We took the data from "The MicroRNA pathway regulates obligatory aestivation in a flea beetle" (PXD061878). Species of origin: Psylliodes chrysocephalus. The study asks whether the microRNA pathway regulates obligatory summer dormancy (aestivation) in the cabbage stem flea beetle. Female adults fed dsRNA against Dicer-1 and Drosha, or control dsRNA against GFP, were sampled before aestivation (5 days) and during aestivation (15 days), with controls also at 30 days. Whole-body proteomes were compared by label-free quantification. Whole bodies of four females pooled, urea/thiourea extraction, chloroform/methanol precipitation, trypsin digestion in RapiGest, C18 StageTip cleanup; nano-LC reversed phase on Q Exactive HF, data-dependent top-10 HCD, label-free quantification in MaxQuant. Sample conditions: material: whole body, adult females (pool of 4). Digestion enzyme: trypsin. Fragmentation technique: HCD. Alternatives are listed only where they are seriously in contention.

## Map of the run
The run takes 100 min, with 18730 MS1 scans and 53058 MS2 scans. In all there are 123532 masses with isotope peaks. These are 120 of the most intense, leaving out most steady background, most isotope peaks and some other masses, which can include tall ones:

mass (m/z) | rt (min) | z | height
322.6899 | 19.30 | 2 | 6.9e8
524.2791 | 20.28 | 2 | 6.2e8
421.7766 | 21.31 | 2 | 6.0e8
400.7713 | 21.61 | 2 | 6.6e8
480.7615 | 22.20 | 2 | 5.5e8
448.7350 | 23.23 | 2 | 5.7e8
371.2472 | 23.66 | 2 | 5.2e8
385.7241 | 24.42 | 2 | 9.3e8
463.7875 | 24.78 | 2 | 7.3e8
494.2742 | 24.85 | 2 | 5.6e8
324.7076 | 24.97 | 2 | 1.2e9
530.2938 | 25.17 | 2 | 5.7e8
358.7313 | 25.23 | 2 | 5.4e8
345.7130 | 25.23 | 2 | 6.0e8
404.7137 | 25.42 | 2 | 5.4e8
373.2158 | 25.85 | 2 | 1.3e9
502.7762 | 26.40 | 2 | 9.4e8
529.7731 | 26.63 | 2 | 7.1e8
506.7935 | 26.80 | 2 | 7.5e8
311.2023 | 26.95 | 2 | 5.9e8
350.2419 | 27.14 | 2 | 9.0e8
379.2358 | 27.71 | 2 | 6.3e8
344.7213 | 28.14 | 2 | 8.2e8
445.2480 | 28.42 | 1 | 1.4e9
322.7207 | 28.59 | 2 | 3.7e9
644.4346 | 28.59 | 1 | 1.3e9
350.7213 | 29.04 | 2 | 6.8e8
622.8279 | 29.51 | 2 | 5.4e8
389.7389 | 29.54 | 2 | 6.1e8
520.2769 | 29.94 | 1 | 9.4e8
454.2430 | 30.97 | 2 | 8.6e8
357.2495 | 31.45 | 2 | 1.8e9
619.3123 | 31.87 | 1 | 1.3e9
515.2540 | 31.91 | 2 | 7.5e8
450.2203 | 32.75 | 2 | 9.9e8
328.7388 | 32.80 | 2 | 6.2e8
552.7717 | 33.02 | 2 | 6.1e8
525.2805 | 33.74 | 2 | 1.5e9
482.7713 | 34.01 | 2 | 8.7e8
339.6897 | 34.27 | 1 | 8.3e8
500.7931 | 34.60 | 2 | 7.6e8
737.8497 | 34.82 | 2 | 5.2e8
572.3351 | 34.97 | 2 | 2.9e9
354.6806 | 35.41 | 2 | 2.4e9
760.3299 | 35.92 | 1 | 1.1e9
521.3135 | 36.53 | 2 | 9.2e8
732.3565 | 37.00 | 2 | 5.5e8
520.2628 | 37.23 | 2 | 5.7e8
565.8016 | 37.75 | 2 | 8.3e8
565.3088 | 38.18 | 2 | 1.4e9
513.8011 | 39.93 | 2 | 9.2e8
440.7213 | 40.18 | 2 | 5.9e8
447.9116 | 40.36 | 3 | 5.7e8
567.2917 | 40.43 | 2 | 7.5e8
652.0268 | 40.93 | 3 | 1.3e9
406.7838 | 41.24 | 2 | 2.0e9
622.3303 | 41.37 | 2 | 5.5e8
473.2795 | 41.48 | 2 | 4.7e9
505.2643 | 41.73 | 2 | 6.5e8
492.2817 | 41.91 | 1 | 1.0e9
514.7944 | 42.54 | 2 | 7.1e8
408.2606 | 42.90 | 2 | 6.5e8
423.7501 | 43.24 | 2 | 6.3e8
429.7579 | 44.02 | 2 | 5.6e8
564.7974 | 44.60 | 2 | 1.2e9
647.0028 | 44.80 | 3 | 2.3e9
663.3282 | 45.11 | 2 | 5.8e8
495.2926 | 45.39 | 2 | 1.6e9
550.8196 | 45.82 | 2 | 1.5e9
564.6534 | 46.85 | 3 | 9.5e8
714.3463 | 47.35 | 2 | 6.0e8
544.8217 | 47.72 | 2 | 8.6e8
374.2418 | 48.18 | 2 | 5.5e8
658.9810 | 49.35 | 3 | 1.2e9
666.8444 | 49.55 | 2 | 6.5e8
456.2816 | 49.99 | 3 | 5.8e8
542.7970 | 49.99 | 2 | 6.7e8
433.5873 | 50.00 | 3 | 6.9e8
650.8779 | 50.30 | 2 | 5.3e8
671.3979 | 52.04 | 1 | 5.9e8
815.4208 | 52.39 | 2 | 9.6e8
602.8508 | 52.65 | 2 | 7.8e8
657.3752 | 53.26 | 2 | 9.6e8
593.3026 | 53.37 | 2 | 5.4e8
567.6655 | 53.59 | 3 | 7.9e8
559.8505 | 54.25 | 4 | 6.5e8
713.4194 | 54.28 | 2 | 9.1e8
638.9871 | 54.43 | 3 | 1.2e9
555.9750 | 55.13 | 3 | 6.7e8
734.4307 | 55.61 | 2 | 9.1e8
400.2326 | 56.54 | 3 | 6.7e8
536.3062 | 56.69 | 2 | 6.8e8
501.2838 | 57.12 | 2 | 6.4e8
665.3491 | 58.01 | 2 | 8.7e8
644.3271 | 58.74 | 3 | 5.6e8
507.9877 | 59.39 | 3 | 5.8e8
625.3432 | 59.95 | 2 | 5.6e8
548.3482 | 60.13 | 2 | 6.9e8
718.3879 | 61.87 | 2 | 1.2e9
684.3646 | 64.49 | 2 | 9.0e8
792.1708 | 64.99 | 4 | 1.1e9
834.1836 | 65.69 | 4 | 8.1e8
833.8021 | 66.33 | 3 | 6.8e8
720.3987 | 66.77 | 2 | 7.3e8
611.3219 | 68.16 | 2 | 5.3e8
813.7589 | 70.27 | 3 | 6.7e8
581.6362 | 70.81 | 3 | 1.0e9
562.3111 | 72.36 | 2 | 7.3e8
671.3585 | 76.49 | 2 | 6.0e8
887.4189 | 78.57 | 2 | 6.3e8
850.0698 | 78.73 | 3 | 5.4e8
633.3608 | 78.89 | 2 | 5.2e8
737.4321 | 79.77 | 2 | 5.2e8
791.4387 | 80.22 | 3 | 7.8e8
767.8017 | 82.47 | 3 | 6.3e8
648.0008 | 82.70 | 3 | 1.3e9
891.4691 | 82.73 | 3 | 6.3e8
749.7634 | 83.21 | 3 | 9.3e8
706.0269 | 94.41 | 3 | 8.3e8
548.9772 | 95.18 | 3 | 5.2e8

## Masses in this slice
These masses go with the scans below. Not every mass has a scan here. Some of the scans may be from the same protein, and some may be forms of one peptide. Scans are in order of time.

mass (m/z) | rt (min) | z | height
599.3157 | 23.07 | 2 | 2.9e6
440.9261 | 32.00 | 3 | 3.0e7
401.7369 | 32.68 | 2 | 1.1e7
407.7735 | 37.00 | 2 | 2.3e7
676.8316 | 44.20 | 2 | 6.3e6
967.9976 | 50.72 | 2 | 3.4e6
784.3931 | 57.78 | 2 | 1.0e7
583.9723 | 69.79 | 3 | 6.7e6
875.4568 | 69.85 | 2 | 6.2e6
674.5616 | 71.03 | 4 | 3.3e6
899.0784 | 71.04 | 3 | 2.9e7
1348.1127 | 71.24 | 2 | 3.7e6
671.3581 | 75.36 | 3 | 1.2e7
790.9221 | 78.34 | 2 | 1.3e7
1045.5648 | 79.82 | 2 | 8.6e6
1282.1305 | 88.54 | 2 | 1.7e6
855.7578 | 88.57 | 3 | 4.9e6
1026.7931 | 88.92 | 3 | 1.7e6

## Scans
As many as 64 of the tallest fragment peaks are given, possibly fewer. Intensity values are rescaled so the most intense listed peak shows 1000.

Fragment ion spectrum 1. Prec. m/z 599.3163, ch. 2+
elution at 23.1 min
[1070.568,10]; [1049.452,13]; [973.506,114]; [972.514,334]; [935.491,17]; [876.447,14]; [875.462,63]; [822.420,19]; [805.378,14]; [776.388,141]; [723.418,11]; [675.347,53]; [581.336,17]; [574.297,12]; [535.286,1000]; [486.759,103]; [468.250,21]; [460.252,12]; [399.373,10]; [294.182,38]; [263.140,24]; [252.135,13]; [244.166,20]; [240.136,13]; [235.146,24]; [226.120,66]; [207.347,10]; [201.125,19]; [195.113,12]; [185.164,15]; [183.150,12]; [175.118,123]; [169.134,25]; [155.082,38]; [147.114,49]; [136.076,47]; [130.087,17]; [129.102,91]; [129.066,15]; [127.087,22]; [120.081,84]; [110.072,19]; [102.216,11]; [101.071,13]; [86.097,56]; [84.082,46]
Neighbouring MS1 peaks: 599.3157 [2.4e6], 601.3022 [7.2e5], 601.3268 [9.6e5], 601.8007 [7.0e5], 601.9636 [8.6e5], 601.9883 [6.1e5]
Labelled peaks: 175.118 = y1 +R; 460.252 = y4 +IGD; 574.297 = y5 +N; 675.347 = y6 +T; 776.388 = y7 +T; 875.462 = y8 +V; 972.514 = y9 +P; 486.759 = y9²⁺; 535.286 = y10²⁺ +P; 129.066 = b2 +AG; 226.120 = b3 +P; 101.071 = a2; 127.087 = int. GP-CO; 155.082 = int. GP; 195.113 = int. PP; 201.125 = int. VT; 252.135 = int. GPP; 294.182 = int. PPV; 86.097 = L/I immonium
Sequences that fit:
#1 AGPPVTTNIGDR	confident
From: EamA domain-containing protein (PSYICH_LOCUS15324, A0A9P0D5E2)

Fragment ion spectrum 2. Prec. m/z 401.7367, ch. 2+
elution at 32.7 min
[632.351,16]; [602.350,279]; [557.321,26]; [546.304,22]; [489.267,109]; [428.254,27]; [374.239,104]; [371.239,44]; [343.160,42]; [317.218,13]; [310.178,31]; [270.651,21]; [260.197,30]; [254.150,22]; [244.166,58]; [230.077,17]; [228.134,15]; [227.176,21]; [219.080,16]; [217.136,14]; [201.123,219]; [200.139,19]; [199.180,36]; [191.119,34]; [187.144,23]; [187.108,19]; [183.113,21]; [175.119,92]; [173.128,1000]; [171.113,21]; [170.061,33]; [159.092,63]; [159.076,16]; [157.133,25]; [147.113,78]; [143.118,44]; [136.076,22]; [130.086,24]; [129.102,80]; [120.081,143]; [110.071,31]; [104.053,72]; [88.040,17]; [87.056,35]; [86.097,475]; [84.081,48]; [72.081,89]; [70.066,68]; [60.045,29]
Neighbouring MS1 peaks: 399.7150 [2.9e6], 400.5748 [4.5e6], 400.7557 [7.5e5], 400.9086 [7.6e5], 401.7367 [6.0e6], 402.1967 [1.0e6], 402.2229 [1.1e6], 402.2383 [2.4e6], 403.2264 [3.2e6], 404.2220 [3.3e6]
Labelled peaks: 147.113 = y1 +K; 260.197 = y2 +L; 317.218 = y3 +G; 374.239 = y4 +G; 489.267 = y5 +D; 602.350 = y6 +L; 201.123 = b2 +SL; 129.102 = y1-H2O; 130.086 = y1-NH3; 183.113 = b2-H2O; 60.045 = a1; 173.128 = a2; 143.118 = int. GL-CO; 171.113 = int. GL; 199.180 = int. LL-CO; 227.176 = int. LL; 228.134 = int. GGL; 230.077 = int. DGG; 343.160 = int. LDGG; 84.081 = K-NH3 immonium; 86.097 = L/I immonium; 88.040 = D immonium
Sequences that fit:
#1 SLLDGGLK	confident
From: UDP-glucuronosyltransferase (PSYICH_LOCUS2953, A0A9P0CLC4)

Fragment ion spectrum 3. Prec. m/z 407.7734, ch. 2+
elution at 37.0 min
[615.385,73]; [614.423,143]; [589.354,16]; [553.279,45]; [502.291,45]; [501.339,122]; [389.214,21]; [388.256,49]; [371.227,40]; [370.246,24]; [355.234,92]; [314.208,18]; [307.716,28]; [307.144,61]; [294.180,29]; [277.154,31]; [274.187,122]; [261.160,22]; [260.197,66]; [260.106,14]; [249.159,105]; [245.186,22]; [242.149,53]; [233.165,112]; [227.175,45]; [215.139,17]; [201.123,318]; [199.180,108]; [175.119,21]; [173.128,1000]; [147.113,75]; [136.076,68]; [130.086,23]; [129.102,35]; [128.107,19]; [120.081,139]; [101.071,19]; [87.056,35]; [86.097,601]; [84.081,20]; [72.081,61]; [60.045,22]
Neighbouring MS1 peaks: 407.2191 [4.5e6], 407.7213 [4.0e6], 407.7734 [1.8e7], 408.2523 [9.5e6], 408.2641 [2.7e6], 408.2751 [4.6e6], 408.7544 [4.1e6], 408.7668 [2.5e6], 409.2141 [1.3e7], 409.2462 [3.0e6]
Labelled peaks: 147.113 = y1 +K; 260.197 = y2 +I; 388.256 = y3 +Q; 501.339 = y4 +I; 614.423 = y5 +I; 307.716 = y5²⁺; 201.123 = b2 +SL; 314.208 = b3 +I; 129.102 = y1-H2O; 130.086 = y1-NH3; 370.246 = y3-H2O; 371.227 = y3-NH3; 60.045 = a1; 173.128 = a2; 199.180 = int. LI-CO; 227.175 = int. LI; 242.149 = int. IQ; 355.234 = int. IIQ; 84.081 = K-NH3 immonium; 86.097 = L/I immonium; 101.071 = Q immonium
Sequences that fit:
#1 SLIIQIK	likely
#2 SIIIQIK	unlikely
#3 SLLLQIK	unlikely
I/L variants: identical fragment masses.
From: EamA domain-containing protein (PSYICH_LOCUS15324, A0A9P0D5E2)

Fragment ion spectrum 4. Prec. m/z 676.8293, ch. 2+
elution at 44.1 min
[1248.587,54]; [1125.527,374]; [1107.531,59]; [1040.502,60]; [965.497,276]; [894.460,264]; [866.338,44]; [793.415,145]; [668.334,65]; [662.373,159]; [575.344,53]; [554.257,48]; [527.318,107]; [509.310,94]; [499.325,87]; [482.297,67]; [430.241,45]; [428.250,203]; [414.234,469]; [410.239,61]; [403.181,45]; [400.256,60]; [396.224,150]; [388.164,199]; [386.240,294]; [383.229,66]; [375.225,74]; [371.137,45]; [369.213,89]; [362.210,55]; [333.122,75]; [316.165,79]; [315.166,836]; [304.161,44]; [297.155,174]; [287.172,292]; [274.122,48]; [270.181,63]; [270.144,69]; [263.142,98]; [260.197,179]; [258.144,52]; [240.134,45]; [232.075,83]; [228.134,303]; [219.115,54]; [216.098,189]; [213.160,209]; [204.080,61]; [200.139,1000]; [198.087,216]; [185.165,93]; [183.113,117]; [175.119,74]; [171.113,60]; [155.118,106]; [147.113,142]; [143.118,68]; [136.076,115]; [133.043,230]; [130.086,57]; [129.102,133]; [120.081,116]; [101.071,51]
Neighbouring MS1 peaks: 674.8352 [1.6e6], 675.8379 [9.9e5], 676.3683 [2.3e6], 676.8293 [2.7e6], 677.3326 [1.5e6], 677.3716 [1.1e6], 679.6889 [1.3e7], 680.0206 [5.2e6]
Labelled peaks: 147.113 = y1 +K; 260.197 = y2 +I; 375.225 = y3 +D; 575.344 = y5 +SL; 662.373 = y6 +S; 793.415 = y7 +M; 894.460 = y8 +T; 965.497 = y9 +A; 1125.527 = y10 +C[Carbamidomethyl]; 228.134 = b2 +NL; 388.164 = b3 +C[Carbamidomethyl]; 129.102 = y1-H2O; 130.086 = y1-NH3; 554.257 = y10-H2O²⁺; 371.137 = b3-NH3; 200.139 = a2; 333.122 = int. C[Carbamidomethyl]AT; 403.181 = int. SSLD; 133.043 = C(cam) immonium
Sequences that fit:
#1 NLC[Carbamidomethyl]ATMSSLDIK	confident
From: Eukaryotic translation initiation factor 3 subunit J (PSYICH_LOCUS13464, A0A9P0D799)

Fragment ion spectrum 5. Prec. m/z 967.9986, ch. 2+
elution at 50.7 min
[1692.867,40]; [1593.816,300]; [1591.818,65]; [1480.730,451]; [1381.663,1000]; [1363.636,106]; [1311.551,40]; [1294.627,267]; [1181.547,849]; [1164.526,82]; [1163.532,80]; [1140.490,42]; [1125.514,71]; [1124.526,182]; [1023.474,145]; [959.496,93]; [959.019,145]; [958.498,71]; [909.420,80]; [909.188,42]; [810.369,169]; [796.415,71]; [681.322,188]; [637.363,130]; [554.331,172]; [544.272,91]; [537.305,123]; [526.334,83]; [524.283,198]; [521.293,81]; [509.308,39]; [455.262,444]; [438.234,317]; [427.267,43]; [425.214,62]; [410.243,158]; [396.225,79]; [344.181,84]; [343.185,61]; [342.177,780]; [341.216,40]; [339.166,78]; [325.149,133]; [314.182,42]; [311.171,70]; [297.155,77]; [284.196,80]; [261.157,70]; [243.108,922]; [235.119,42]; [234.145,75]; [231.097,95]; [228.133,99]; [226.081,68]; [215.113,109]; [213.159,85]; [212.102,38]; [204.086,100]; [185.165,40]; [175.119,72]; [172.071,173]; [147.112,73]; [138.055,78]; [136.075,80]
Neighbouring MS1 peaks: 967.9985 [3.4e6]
Labelled peaks: 147.112 = y1 +K; 234.145 = y2 +S; 521.293 = y5 +SSL; 681.322 = y6 +C[Carbamidomethyl]; 810.369 = y7 +E; 1023.474 = y9 +NV; 1124.526 = y10 +T; 1181.547 = y11 +G; 1294.627 = y12 +L; 1381.663 = y13 +S; 1480.730 = y14 +V; 1593.816 = y15 +L; 172.071 = b2 +NG; 243.108 = b3 +A; 342.177 = b4 +V; 455.262 = b5 +L; 554.331 = b6 +V; 1163.532 = y11-H2O; 1164.526 = y11-NH3; 226.081 = b3-NH3; 325.149 = b4-NH3; 438.234 = b5-NH3; 537.305 = b6-NH3; 215.113 = a3; 314.182 = a4; 427.267 = a5; 526.334 = a6; 185.165 = int. VL-CO; 213.159 = int. VL; 228.133 = int. GAV; 284.196 = int. AVL; 341.216 = int. GAVL
Sequences that fit:
#1 NGAVLVSLGTNVEC[Carbamidomethyl]SSLSK	confident
From: UDP-glucuronosyltransferase (PSYICH_LOCUS2953, A0A9P0CLC4)

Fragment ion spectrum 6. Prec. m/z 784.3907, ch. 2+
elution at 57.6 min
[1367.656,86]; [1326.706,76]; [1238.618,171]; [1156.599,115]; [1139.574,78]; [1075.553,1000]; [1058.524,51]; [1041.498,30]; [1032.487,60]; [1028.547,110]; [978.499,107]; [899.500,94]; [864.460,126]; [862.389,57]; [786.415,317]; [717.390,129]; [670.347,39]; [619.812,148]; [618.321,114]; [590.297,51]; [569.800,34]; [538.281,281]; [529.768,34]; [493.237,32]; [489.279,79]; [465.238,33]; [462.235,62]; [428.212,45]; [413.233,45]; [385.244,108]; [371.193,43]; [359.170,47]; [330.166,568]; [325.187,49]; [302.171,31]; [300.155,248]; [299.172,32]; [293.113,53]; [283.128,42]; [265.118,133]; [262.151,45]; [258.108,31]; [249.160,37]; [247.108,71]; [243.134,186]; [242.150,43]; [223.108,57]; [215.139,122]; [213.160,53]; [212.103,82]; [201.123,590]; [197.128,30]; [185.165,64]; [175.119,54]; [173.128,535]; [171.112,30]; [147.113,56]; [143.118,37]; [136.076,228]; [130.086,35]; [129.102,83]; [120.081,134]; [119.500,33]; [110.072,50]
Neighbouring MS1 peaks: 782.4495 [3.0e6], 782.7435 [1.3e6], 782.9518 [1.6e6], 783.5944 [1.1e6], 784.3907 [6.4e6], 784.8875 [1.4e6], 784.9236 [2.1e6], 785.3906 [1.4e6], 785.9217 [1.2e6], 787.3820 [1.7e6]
Labelled peaks: 175.119 = y1 +R; 262.151 = y2 +S; 489.279 = y4 +NL; 618.321 = y5 +E; 717.390 = y6 +V; 864.460 = y7 +F; 978.499 = y8 +N; 1075.553 = y9 +P; 538.281 = y9²⁺; 1238.618 = y10 +Y; 619.812 = y10²⁺; 1367.656 = y11 +E; 201.123 = b2 +SL; 330.166 = b3 +E; 1058.524 = y9-NH3; 529.768 = y9-NH3²⁺; 173.128 = a2; 302.171 = a3; 212.103 = int. PN; 265.118 = int. EY-CO; 293.113 = int. EY; 359.170 = int. PNF; 120.081 = F immonium; 136.076 = Y immonium
Sequences that fit:
#1 SLEYPNFVENLSR	confident
From: Eukaryotic translation initiation factor 3 subunit J (PSYICH_LOCUS13464, A0A9P0D799)
Another precursor seems to contribute: IEGIQELPVQWEK (2+, m/z 784.92): 147.113 = y1; 243.134 = b2; 300.155 = b3; 462.235 = y3; 590.297 = y4; 786.415 = y6; 899.500 = y7; 1028.547 = y8; 1156.599 = y9; 1326.706 = y11

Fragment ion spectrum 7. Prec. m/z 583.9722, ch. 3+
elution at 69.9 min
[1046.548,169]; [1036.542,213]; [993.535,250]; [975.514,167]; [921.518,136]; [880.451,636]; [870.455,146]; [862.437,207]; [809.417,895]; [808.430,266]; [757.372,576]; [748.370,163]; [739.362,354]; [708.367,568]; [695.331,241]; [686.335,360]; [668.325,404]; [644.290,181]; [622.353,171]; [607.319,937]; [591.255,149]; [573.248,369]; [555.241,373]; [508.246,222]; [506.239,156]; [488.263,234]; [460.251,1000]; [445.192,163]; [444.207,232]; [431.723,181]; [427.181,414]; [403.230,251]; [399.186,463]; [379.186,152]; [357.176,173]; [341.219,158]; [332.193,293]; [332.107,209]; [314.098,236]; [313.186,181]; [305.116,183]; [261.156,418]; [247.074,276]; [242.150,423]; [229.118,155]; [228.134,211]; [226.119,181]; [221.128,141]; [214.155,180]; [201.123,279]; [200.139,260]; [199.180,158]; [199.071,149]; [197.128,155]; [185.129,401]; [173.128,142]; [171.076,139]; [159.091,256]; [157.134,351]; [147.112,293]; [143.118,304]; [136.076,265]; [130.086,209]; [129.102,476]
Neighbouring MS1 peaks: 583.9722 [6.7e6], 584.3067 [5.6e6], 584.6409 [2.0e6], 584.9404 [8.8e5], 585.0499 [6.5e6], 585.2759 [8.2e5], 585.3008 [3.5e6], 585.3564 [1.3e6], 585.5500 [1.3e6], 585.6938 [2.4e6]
Labelled peaks: 147.112 = y1 +K; 261.156 = y2 +N; 332.193 = y3 +A; 403.230 = y4 +A; 460.251 = y5 +G; 607.319 = y6 +F; 708.367 = y7 +T; 809.417 = y8 +T; 880.451 = y9 +A; 993.535 = y10 +L; 332.107 = b3 +ESD; 445.192 = b4 +L; 573.248 = b5 +Q; 686.335 = b6 +I; 757.372 = b7 +A; 870.455 = b8 +L; 129.102 = y1-H2O; 130.086 = y1-NH3; 862.437 = y9-H2O; 431.723 = y9-H2O²⁺; 488.263 = y10-H2O²⁺; 199.071 = b2-H2O; 314.098 = b3-H2O; 427.181 = b4-H2O; 555.241 = b5-H2O; 668.325 = b6-H2O; 739.362 = b7-H2O; 157.134 = int. IA-CO; 185.129 = int. IA; 201.123 = int. DL-CO; 214.155 = int. LQ-CO; 229.118 = int. DL; 242.150 = int. LQ; 313.186 = int. QIA; 357.176 = int. DLQ; 444.207 = int. SDLQ
Sequences that fit:
#1 ESDLQIALATTFGAANK	confident
From: Eukaryotic translation initiation factor 3 subunit J (PSYICH_LOCUS13464, A0A9P0D799)

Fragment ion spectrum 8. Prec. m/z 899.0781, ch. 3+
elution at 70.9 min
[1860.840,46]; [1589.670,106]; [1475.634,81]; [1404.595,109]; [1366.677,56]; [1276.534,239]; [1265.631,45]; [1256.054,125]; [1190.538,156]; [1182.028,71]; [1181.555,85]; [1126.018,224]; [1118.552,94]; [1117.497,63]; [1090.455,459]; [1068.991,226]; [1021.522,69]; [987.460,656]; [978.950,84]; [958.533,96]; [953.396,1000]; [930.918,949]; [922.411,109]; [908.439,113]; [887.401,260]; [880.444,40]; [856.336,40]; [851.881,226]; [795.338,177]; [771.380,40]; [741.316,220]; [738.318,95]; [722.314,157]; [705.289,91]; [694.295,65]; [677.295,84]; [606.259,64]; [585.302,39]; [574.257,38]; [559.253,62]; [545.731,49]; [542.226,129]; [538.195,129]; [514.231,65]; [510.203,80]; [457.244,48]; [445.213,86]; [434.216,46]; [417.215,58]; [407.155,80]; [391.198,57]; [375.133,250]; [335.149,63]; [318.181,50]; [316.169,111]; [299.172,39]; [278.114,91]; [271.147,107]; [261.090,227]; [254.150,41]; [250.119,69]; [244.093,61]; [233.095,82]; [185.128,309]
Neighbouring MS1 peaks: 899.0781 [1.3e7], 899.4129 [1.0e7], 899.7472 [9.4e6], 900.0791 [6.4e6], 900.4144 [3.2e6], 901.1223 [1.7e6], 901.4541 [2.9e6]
Labelled peaks: 335.149 = y2 +C[Carbamidomethyl]R; 434.216 = y3 +V; 741.316 = y5 +C[Carbamidomethyl]F; 856.336 = y6 +D; 953.396 = y7 +P; 1090.455 = y8 +H; 545.731 = y8²⁺; 1276.534 = y9 +W; 1404.595 = y10 +Q; 1475.634 = y11 +A; 738.318 = y11²⁺; 1589.670 = y12 +N; 795.338 = y12²⁺; 851.881 = y13²⁺ +L; 887.401 = y14²⁺ +A; 1860.840 = y15 +S; 930.918 = y15²⁺; 987.460 = y16²⁺ +I; 1068.991 = y17²⁺ +Y; 1126.018 = y18²⁺ +N; 1190.538 = y19²⁺ +E; 1256.054 = y20²⁺ +M; 185.128 = b2 +AI; 316.169 = b3 +M; 445.213 = b4 +E; 559.253 = b5 +N; 722.314 = b6 +Y; 694.295 = y10-NH3²⁺; 922.411 = y15-NH3²⁺; 978.950 = y16-NH3²⁺; 1117.497 = y18-NH3²⁺; 1182.028 = y19-NH3²⁺; 542.226 = b5-NH3; 705.289 = b6-NH3; 417.215 = a4; 233.095 = int. ME-CO; 244.093 = int. EN; 250.119 = int. NY-CO; 261.090 = int. ME; 278.114 = int. NY; 299.172 = int. ALN; 375.133 = int. MEN; 391.198 = int. NYI; 407.155 = int. ENY; 538.195 = int. MENY
Sequences that fit:
#1 AIMENYISALNAQWHPDC[Carbamidomethyl]FVC[Carbamidomethyl]R	confident
From: LIM zinc-binding domain-containing protein (PSYICH_LOCUS10856, A0A9P0GD05)

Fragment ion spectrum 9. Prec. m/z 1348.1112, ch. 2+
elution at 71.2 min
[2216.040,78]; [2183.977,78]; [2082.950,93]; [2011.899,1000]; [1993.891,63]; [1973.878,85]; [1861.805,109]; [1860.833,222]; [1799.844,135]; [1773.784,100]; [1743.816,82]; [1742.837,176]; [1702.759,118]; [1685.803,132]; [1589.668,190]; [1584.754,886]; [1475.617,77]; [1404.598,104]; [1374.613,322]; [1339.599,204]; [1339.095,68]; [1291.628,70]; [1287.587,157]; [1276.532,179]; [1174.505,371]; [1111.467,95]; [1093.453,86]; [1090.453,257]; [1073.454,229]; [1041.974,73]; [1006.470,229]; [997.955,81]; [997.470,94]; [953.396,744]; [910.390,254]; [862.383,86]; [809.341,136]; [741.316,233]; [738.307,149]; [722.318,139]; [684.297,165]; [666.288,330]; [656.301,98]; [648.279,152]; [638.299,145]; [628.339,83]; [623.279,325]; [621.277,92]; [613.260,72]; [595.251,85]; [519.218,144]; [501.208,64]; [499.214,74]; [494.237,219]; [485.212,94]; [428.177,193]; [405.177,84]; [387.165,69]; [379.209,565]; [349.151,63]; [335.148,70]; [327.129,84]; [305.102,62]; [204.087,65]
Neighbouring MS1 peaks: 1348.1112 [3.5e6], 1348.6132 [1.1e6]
The same neutral mass as scan 8, at another charge and at about the same time. The peaks in common include that scan's y7, y8, y9, y10, y11, y11²⁺, y12 and y15.
Labelled peaks: 335.148 = y2 +C[Carbamidomethyl]R; 741.316 = y5 +C[Carbamidomethyl]FV; 953.396 = y7 +PD; 1090.453 = y8 +H; 1276.532 = y9 +W; 1404.598 = y10 +Q; 1475.617 = y11 +A; 738.307 = y11²⁺; 1589.668 = y12 +N; 1702.759 = y13 +L; 1773.784 = y14 +A; 1860.833 = y15 +S; 1973.878 = y16 +I; 722.318 = b6; 1291.628 = b12; 1742.837 = b15 +QWH; 1339.095 = prec-H2O²⁺; 1339.599 = prec-NH3²⁺
Sequences that fit:
#1 AIMENYISALNAQWHPDC[Carbamidomethyl]FVC[Carbamidomethyl]R	confident
From: LIM zinc-binding domain-containing protein (PSYICH_LOCUS10856, A0A9P0GD05)

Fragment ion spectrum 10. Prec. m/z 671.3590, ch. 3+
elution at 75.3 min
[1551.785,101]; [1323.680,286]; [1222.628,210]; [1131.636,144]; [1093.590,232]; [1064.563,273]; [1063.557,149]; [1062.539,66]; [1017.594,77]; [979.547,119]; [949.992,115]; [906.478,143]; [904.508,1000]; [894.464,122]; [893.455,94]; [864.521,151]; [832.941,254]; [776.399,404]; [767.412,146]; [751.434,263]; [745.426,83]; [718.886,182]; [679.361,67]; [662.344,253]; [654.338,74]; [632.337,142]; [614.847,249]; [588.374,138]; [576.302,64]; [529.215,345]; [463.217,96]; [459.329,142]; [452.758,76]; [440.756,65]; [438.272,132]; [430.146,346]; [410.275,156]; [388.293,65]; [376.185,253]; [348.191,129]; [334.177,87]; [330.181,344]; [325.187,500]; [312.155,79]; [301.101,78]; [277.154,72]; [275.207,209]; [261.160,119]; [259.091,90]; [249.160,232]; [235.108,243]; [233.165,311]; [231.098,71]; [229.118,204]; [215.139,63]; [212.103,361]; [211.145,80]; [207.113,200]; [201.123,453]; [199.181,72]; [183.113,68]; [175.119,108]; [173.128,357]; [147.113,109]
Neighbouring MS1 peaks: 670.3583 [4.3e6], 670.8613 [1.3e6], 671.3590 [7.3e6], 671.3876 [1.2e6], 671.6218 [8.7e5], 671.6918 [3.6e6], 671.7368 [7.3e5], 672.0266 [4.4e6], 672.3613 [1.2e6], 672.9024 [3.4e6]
Labelled peaks: 147.113 = y1 +K; 275.207 = y2 +K; 388.293 = y3 +I; 459.329 = y4 +A; 588.374 = y5 +E; 751.434 = y6 +Y; 864.521 = y7 +L; 979.547 = y8 +D; 1093.590 = y9 +N; 1222.628 = y10 +E; 1323.680 = y11 +T; 662.344 = y11²⁺; 718.886 = y12²⁺ +L; 1551.785 = y13 +D; 776.399 = y13²⁺; 832.941 = y14²⁺ +L; 906.478 = y15²⁺ +F; 949.992 = y16²⁺ +S; 201.123 = b2 +LS; 348.191 = b3 +F; 576.302 = b5 +LD; 183.113 = b2-H2O; 330.181 = b3-H2O; 173.128 = a2; 207.113 = int. SF-CO; 215.139 = int. LT; 229.118 = int. LD; 231.098 = int. TE; 233.165 = int. FL-CO; 235.108 = int. SF; 249.160 = int. LY-CO; 261.160 = int. FL; 277.154 = int. LY; 376.185 = int. FLD; 463.217 = int. SFLD
Sequences that fit:
#1 LSFLDLTENDLYEAIKK	confident
From: UDP-glucuronosyltransferase (PSYICH_LOCUS2953, A0A9P0CLC4)

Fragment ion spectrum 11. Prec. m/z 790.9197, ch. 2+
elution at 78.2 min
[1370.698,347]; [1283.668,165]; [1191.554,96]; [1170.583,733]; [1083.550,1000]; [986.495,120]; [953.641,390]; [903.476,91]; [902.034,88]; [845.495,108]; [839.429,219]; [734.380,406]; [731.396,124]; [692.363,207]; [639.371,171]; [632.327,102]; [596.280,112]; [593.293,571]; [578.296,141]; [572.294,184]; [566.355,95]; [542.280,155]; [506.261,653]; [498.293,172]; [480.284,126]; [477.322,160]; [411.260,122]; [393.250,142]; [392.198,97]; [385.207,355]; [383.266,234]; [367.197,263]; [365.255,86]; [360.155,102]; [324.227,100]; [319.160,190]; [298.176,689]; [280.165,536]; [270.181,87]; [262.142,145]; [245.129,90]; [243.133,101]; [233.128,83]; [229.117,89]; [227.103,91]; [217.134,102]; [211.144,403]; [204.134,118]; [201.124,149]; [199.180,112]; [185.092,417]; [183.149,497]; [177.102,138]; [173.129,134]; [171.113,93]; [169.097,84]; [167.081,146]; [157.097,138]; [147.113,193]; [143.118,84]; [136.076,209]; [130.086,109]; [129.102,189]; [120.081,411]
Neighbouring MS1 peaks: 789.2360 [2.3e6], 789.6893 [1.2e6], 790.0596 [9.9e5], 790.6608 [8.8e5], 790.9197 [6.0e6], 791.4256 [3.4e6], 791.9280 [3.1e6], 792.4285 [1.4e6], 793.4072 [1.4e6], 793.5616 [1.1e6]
Labelled peaks: 147.113 = y1 +K; 262.142 = y2 +D; 506.261 = y4 +PF; 593.293 = y5 +S; 692.363 = y6 +V; 839.429 = y7 +F; 986.495 = y8 +F; 1083.550 = y9 +P; 542.280 = y9²⁺; 1170.583 = y10 +S; 1283.668 = y11 +I; 1370.698 = y12 +S; 734.380 = y13²⁺ +P; 211.144 = b2 +LP; 298.176 = b3 +S; 411.260 = b4 +I; 498.293 = b5 +S; 129.102 = y1-H2O; 130.086 = y1-NH3; 280.165 = b3-H2O; 393.250 = b4-H2O; 480.284 = b5-H2O; 183.149 = a2; 270.181 = a3; 383.266 = a4; 157.097 = int. PS-CO; 167.081 = int. PS-H2O; 173.129 = int. SI-CO; 185.092 = int. PS; 201.124 = int. SI; 217.134 = int. PF-CO; 245.129 = int. PF; 360.155 = int. PFD; 385.207 = int. PSIS; 392.198 = int. PFF; 578.296 = int. PFFVS; 120.081 = F immonium
Sequences that fit:
#1 LPSISPFFVSPFDK	confident
From: UDP-glucuronosyltransferase (PSYICH_LOCUS2953, A0A9P0CLC4)

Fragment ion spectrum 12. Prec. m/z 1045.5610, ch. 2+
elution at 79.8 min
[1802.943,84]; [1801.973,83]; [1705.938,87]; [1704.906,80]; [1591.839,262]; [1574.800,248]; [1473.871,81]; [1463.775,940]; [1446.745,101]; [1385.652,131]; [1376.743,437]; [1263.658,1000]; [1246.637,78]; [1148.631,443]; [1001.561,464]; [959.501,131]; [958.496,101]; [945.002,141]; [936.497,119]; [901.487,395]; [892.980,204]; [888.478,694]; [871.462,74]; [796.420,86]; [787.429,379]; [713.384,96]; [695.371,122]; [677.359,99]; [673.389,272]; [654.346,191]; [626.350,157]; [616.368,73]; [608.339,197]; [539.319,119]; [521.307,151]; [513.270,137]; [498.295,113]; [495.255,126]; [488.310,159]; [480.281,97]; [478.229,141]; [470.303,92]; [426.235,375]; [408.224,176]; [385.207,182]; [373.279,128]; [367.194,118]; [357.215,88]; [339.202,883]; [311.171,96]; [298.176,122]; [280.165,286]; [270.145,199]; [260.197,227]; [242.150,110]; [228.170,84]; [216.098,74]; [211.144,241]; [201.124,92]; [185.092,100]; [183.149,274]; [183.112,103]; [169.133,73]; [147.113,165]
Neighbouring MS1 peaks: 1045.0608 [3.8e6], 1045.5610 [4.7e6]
Labelled peaks: none made
Sequences that fit: unknown

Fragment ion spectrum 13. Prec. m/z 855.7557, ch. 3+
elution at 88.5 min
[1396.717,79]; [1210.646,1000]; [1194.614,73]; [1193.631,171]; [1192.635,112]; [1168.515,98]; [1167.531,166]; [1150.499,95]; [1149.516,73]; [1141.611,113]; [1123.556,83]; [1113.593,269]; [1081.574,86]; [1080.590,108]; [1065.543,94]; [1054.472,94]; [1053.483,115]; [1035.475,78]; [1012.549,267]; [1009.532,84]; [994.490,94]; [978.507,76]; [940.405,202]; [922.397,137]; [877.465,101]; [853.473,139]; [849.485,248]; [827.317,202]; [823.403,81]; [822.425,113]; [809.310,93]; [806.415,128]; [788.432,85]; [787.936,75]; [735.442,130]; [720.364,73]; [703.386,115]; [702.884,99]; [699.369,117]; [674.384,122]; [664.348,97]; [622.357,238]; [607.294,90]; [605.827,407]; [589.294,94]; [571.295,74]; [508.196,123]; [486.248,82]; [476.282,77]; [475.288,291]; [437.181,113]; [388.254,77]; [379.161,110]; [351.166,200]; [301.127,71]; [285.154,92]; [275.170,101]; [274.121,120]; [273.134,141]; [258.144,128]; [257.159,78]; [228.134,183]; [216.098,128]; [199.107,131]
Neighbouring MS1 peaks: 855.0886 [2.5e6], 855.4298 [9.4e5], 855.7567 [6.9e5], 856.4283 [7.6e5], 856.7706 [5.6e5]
Labelled peaks: 275.170 = y2 +QK; 388.254 = y3 +L; 475.288 = y4 +S; 622.357 = y5 +F; 735.442 = y6 +L; 849.485 = y7 +N; 1012.549 = y8 +Y; 1113.593 = y9 +T; 1210.646 = y10 +P; 605.827 = y10²⁺; 1396.717 = y11 +W; 216.098 = b3 +TGG; 379.161 = b4 +Y; 508.196 = b5 +E; 827.317 = b8 +GFD; 940.405 = b9 +L; 1053.483 = b10 +L; 1167.531 = b11 +N; 257.159 = y2-H2O; 258.144 = y2-NH3; 1192.635 = y10-H2O; 1193.631 = y10-NH3; 809.310 = b8-H2O; 922.397 = b9-H2O; 1035.475 = b10-H2O; 1149.516 = b11-H2O; 1150.499 = b11-NH3; 351.166 = a4; 199.107 = int. PT; 228.134 = int. LN; 273.134 = int. NW-CO; 301.127 = int. NW; 589.294 = int. PTYNL
Sequences that fit:
#1 TGGYEGFDLLNWPTYNLFSLQK as its M+2 isotope	confident
From: UDP-glucuronosyltransferase (PSYICH_LOCUS2953, A0A9P0CLC4)

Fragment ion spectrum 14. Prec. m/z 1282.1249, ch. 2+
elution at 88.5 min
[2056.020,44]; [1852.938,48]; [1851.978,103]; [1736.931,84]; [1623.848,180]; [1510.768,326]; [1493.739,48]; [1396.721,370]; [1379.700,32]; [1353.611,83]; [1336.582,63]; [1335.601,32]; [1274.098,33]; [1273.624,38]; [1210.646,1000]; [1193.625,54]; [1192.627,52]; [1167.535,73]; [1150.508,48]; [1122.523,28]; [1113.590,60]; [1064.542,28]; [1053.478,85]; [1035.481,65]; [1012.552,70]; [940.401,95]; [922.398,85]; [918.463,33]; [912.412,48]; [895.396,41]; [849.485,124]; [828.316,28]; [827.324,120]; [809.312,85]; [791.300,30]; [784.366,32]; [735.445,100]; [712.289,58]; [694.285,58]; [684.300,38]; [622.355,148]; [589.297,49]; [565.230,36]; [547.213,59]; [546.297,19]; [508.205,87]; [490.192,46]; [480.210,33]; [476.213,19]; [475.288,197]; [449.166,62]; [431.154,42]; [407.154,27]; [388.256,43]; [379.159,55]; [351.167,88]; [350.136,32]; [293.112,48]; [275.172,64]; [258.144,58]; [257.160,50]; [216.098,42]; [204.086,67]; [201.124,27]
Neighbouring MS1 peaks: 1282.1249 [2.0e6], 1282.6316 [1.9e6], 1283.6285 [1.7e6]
Labelled peaks: 275.172 = y2 +QK; 388.256 = y3 +L; 475.288 = y4 +S; 622.355 = y5 +F; 735.445 = y6 +L; 849.485 = y7 +N; 1012.552 = y8 +Y; 1113.590 = y9 +T; 1210.646 = y10 +P; 1396.721 = y11 +W; 1510.768 = y12 +N; 1623.848 = y13 +L; 1736.931 = y14 +L; 1851.978 = y15 +D; 2056.020 = y17 +GF; 216.098 = b3 +TGG; 379.159 = b4 +Y; 508.205 = b5 +E; 565.230 = b6 +G; 712.289 = b7 +F; 827.324 = b8 +D; 940.401 = b9 +L; 1053.478 = b10 +L; 1167.535 = b11 +N; 1353.611 = b12 +W; 257.160 = y2-H2O; 258.144 = y2-NH3; 1192.627 = y10-H2O; 1193.625 = y10-NH3; 1379.700 = y11-NH3; 1493.739 = y12-NH3; 490.192 = b5-H2O; 547.213 = b6-H2O; 694.285 = b7-H2O; 809.312 = b8-H2O; 922.398 = b9-H2O; 1035.481 = b10-H2O; 1150.508 = b11-NH3; 1335.601 = b12-H2O; 1336.582 = b12-NH3; 351.167 = a4; 480.210 = a5; 684.300 = a7; 912.412 = a9; 1273.624 = prec-NH3²⁺; 201.124 = int. SL; 293.112 = int. YE; 350.136 = int. GYE; 407.154 = int. GGYE; 449.166 = int. EGFD; 476.213 = int. PTYN; 589.297 = int. PTYNL
Sequences that fit:
#1 TGGYEGFDLLNWPTYNLFSLQK	confident
From: UDP-glucuronosyltransferase (PSYICH_LOCUS2953, A0A9P0CLC4)

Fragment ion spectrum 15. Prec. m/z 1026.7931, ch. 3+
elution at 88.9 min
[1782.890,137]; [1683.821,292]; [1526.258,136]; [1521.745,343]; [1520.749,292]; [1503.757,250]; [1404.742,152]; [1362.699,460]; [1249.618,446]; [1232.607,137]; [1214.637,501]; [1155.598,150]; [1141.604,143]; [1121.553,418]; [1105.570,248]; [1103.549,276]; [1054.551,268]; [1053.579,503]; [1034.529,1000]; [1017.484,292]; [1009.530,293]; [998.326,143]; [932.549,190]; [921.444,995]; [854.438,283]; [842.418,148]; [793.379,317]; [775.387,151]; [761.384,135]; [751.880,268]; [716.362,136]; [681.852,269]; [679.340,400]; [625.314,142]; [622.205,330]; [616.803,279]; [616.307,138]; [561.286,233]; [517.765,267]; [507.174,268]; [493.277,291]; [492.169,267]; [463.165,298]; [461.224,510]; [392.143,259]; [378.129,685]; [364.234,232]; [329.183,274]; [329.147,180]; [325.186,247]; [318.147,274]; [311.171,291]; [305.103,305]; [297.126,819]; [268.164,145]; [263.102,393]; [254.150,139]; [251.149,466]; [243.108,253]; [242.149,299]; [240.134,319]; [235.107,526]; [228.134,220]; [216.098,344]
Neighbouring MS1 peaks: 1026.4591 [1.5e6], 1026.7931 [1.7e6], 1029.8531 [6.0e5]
Labelled peaks: 297.126 = y2 +FM; 251.149 = b2 +LH; 364.234 = b3 +I; 493.277 = b4 +E; 679.340 = b6 +GE; 793.379 = b7 +N; 921.444 = b8 +Q; 461.224 = b8²⁺; 1034.529 = b9 +L; 517.765 = b9²⁺; 1121.553 = b10 +S; 561.286 = b10²⁺; 1249.618 = b11 +Q; 625.314 = b11²⁺; 1362.699 = b12 +L; 681.852 = b12²⁺; 1520.749 = b14 +SA; 1683.821 = b15 +Y; 842.418 = b15²⁺; 1782.890 = b16 +V; 1017.484 = b9-NH3; 1103.549 = b10-H2O; 1232.607 = b11-NH3; 616.307 = b11-H2O²⁺; 616.803 = b11-NH3²⁺; 716.362 = b13-H2O²⁺; 1503.757 = b14-NH3; 751.880 = b14-H2O²⁺; 216.098 = int. SQ; 235.107 = int. AY; 242.149 = int. QL; 243.108 = int. NQ; 263.102 = int. DF; 311.171 = int. QLS-H2O; 329.147 = int. VND; 329.183 = int. QLS; 378.129 = int. DFD; 392.143 = int. FDE; 492.169 = int. NDFD; 507.174 = int. DFDE; 1521.745 = b14 13C
Sequences that fit:
#1 LHIEGENQLSQLSAYVNDFDEFDDFM as its M+2 isotope	confident
From: Eukaryotic translation initiation factor 3 subunit J (PSYICH_LOCUS13464, A0A9P0D799)

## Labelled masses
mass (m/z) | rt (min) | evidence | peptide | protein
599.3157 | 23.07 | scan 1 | AGPPVTTNIGDR | EamA domain-containing protein (A0A9P0D5E2)
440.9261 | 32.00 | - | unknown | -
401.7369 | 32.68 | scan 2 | SLLDGGLK | UDP-glucuronosyltransferase (A0A9P0CLC4)
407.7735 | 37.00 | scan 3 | SLIIQIK (I or L uncertain) | EamA domain-containing protein (A0A9P0D5E2)
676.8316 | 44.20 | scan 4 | NLC[Carbamidomethyl]ATMSSLDIK | Eukaryotic translation initiation factor 3 subunit J (A0A9P0D799)
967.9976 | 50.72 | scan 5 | NGAVLVSLGTNVEC[Carbamidomethyl]SSLSK | UDP-glucuronosyltransferase (A0A9P0CLC4)
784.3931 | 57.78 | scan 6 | SLEYPNFVENLSR | Eukaryotic translation initiation factor 3 subunit J (A0A9P0D799)
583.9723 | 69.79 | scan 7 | ESDLQIALATTFGAANK | Eukaryotic translation initiation factor 3 subunit J (A0A9P0D799)
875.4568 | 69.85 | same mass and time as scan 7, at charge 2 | ESDLQIALATTFGAANK | Eukaryotic translation initiation factor 3 subunit J (A0A9P0D799)
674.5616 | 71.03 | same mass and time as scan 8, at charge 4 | AIMENYISALNAQWHPDC[Carbamidomethyl]FVC[Carbamidomethyl]R | LIM zinc-binding domain-containing protein (A0A9P0GD05)
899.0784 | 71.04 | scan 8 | AIMENYISALNAQWHPDC[Carbamidomethyl]FVC[Carbamidomethyl]R | LIM zinc-binding domain-containing protein (A0A9P0GD05)
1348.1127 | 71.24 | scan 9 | AIMENYISALNAQWHPDC[Carbamidomethyl]FVC[Carbamidomethyl]R | LIM zinc-binding domain-containing protein (A0A9P0GD05)
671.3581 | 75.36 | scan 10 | LSFLDLTENDLYEAIKK | UDP-glucuronosyltransferase (A0A9P0CLC4)
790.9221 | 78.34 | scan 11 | LPSISPFFVSPFDK | UDP-glucuronosyltransferase (A0A9P0CLC4)
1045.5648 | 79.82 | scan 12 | unknown | -
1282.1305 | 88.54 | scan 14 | TGGYEGFDLLNWPTYNLFSLQK | UDP-glucuronosyltransferase (A0A9P0CLC4)
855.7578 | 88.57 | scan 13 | TGGYEGFDLLNWPTYNLFSLQK as its M+2 isotope | UDP-glucuronosyltransferase (A0A9P0CLC4)
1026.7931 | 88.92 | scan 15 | LHIEGENQLSQLSAYVNDFDEFDDFM as its M+2 isotope | Eukaryotic translation initiation factor 3 subunit J (A0A9P0D799)

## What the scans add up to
- Scans 1 and 3: 2 peptides of EamA domain-containing protein (PSYICH_LOCUS15324, A0A9P0D5E2). These scans cover residues 240-251 and 346-352 of its 378 residues.
- Scans 2, 5, 10, 11, 13 and 14: 5 peptides of UDP-glucuronosyltransferase (PSYICH_LOCUS2953, A0A9P0CLC4). These scans cover residues 74-103, 169-182, 279-297 and 393-409 of its 505 residues.
- Scans 4, 6, 7 and 15: 4 peptides of Eukaryotic translation initiation factor 3 subunit J (PSYICH_LOCUS13464, A0A9P0D799). These scans cover residues 104-120, 159-183 and 215-240 of its 240 residues.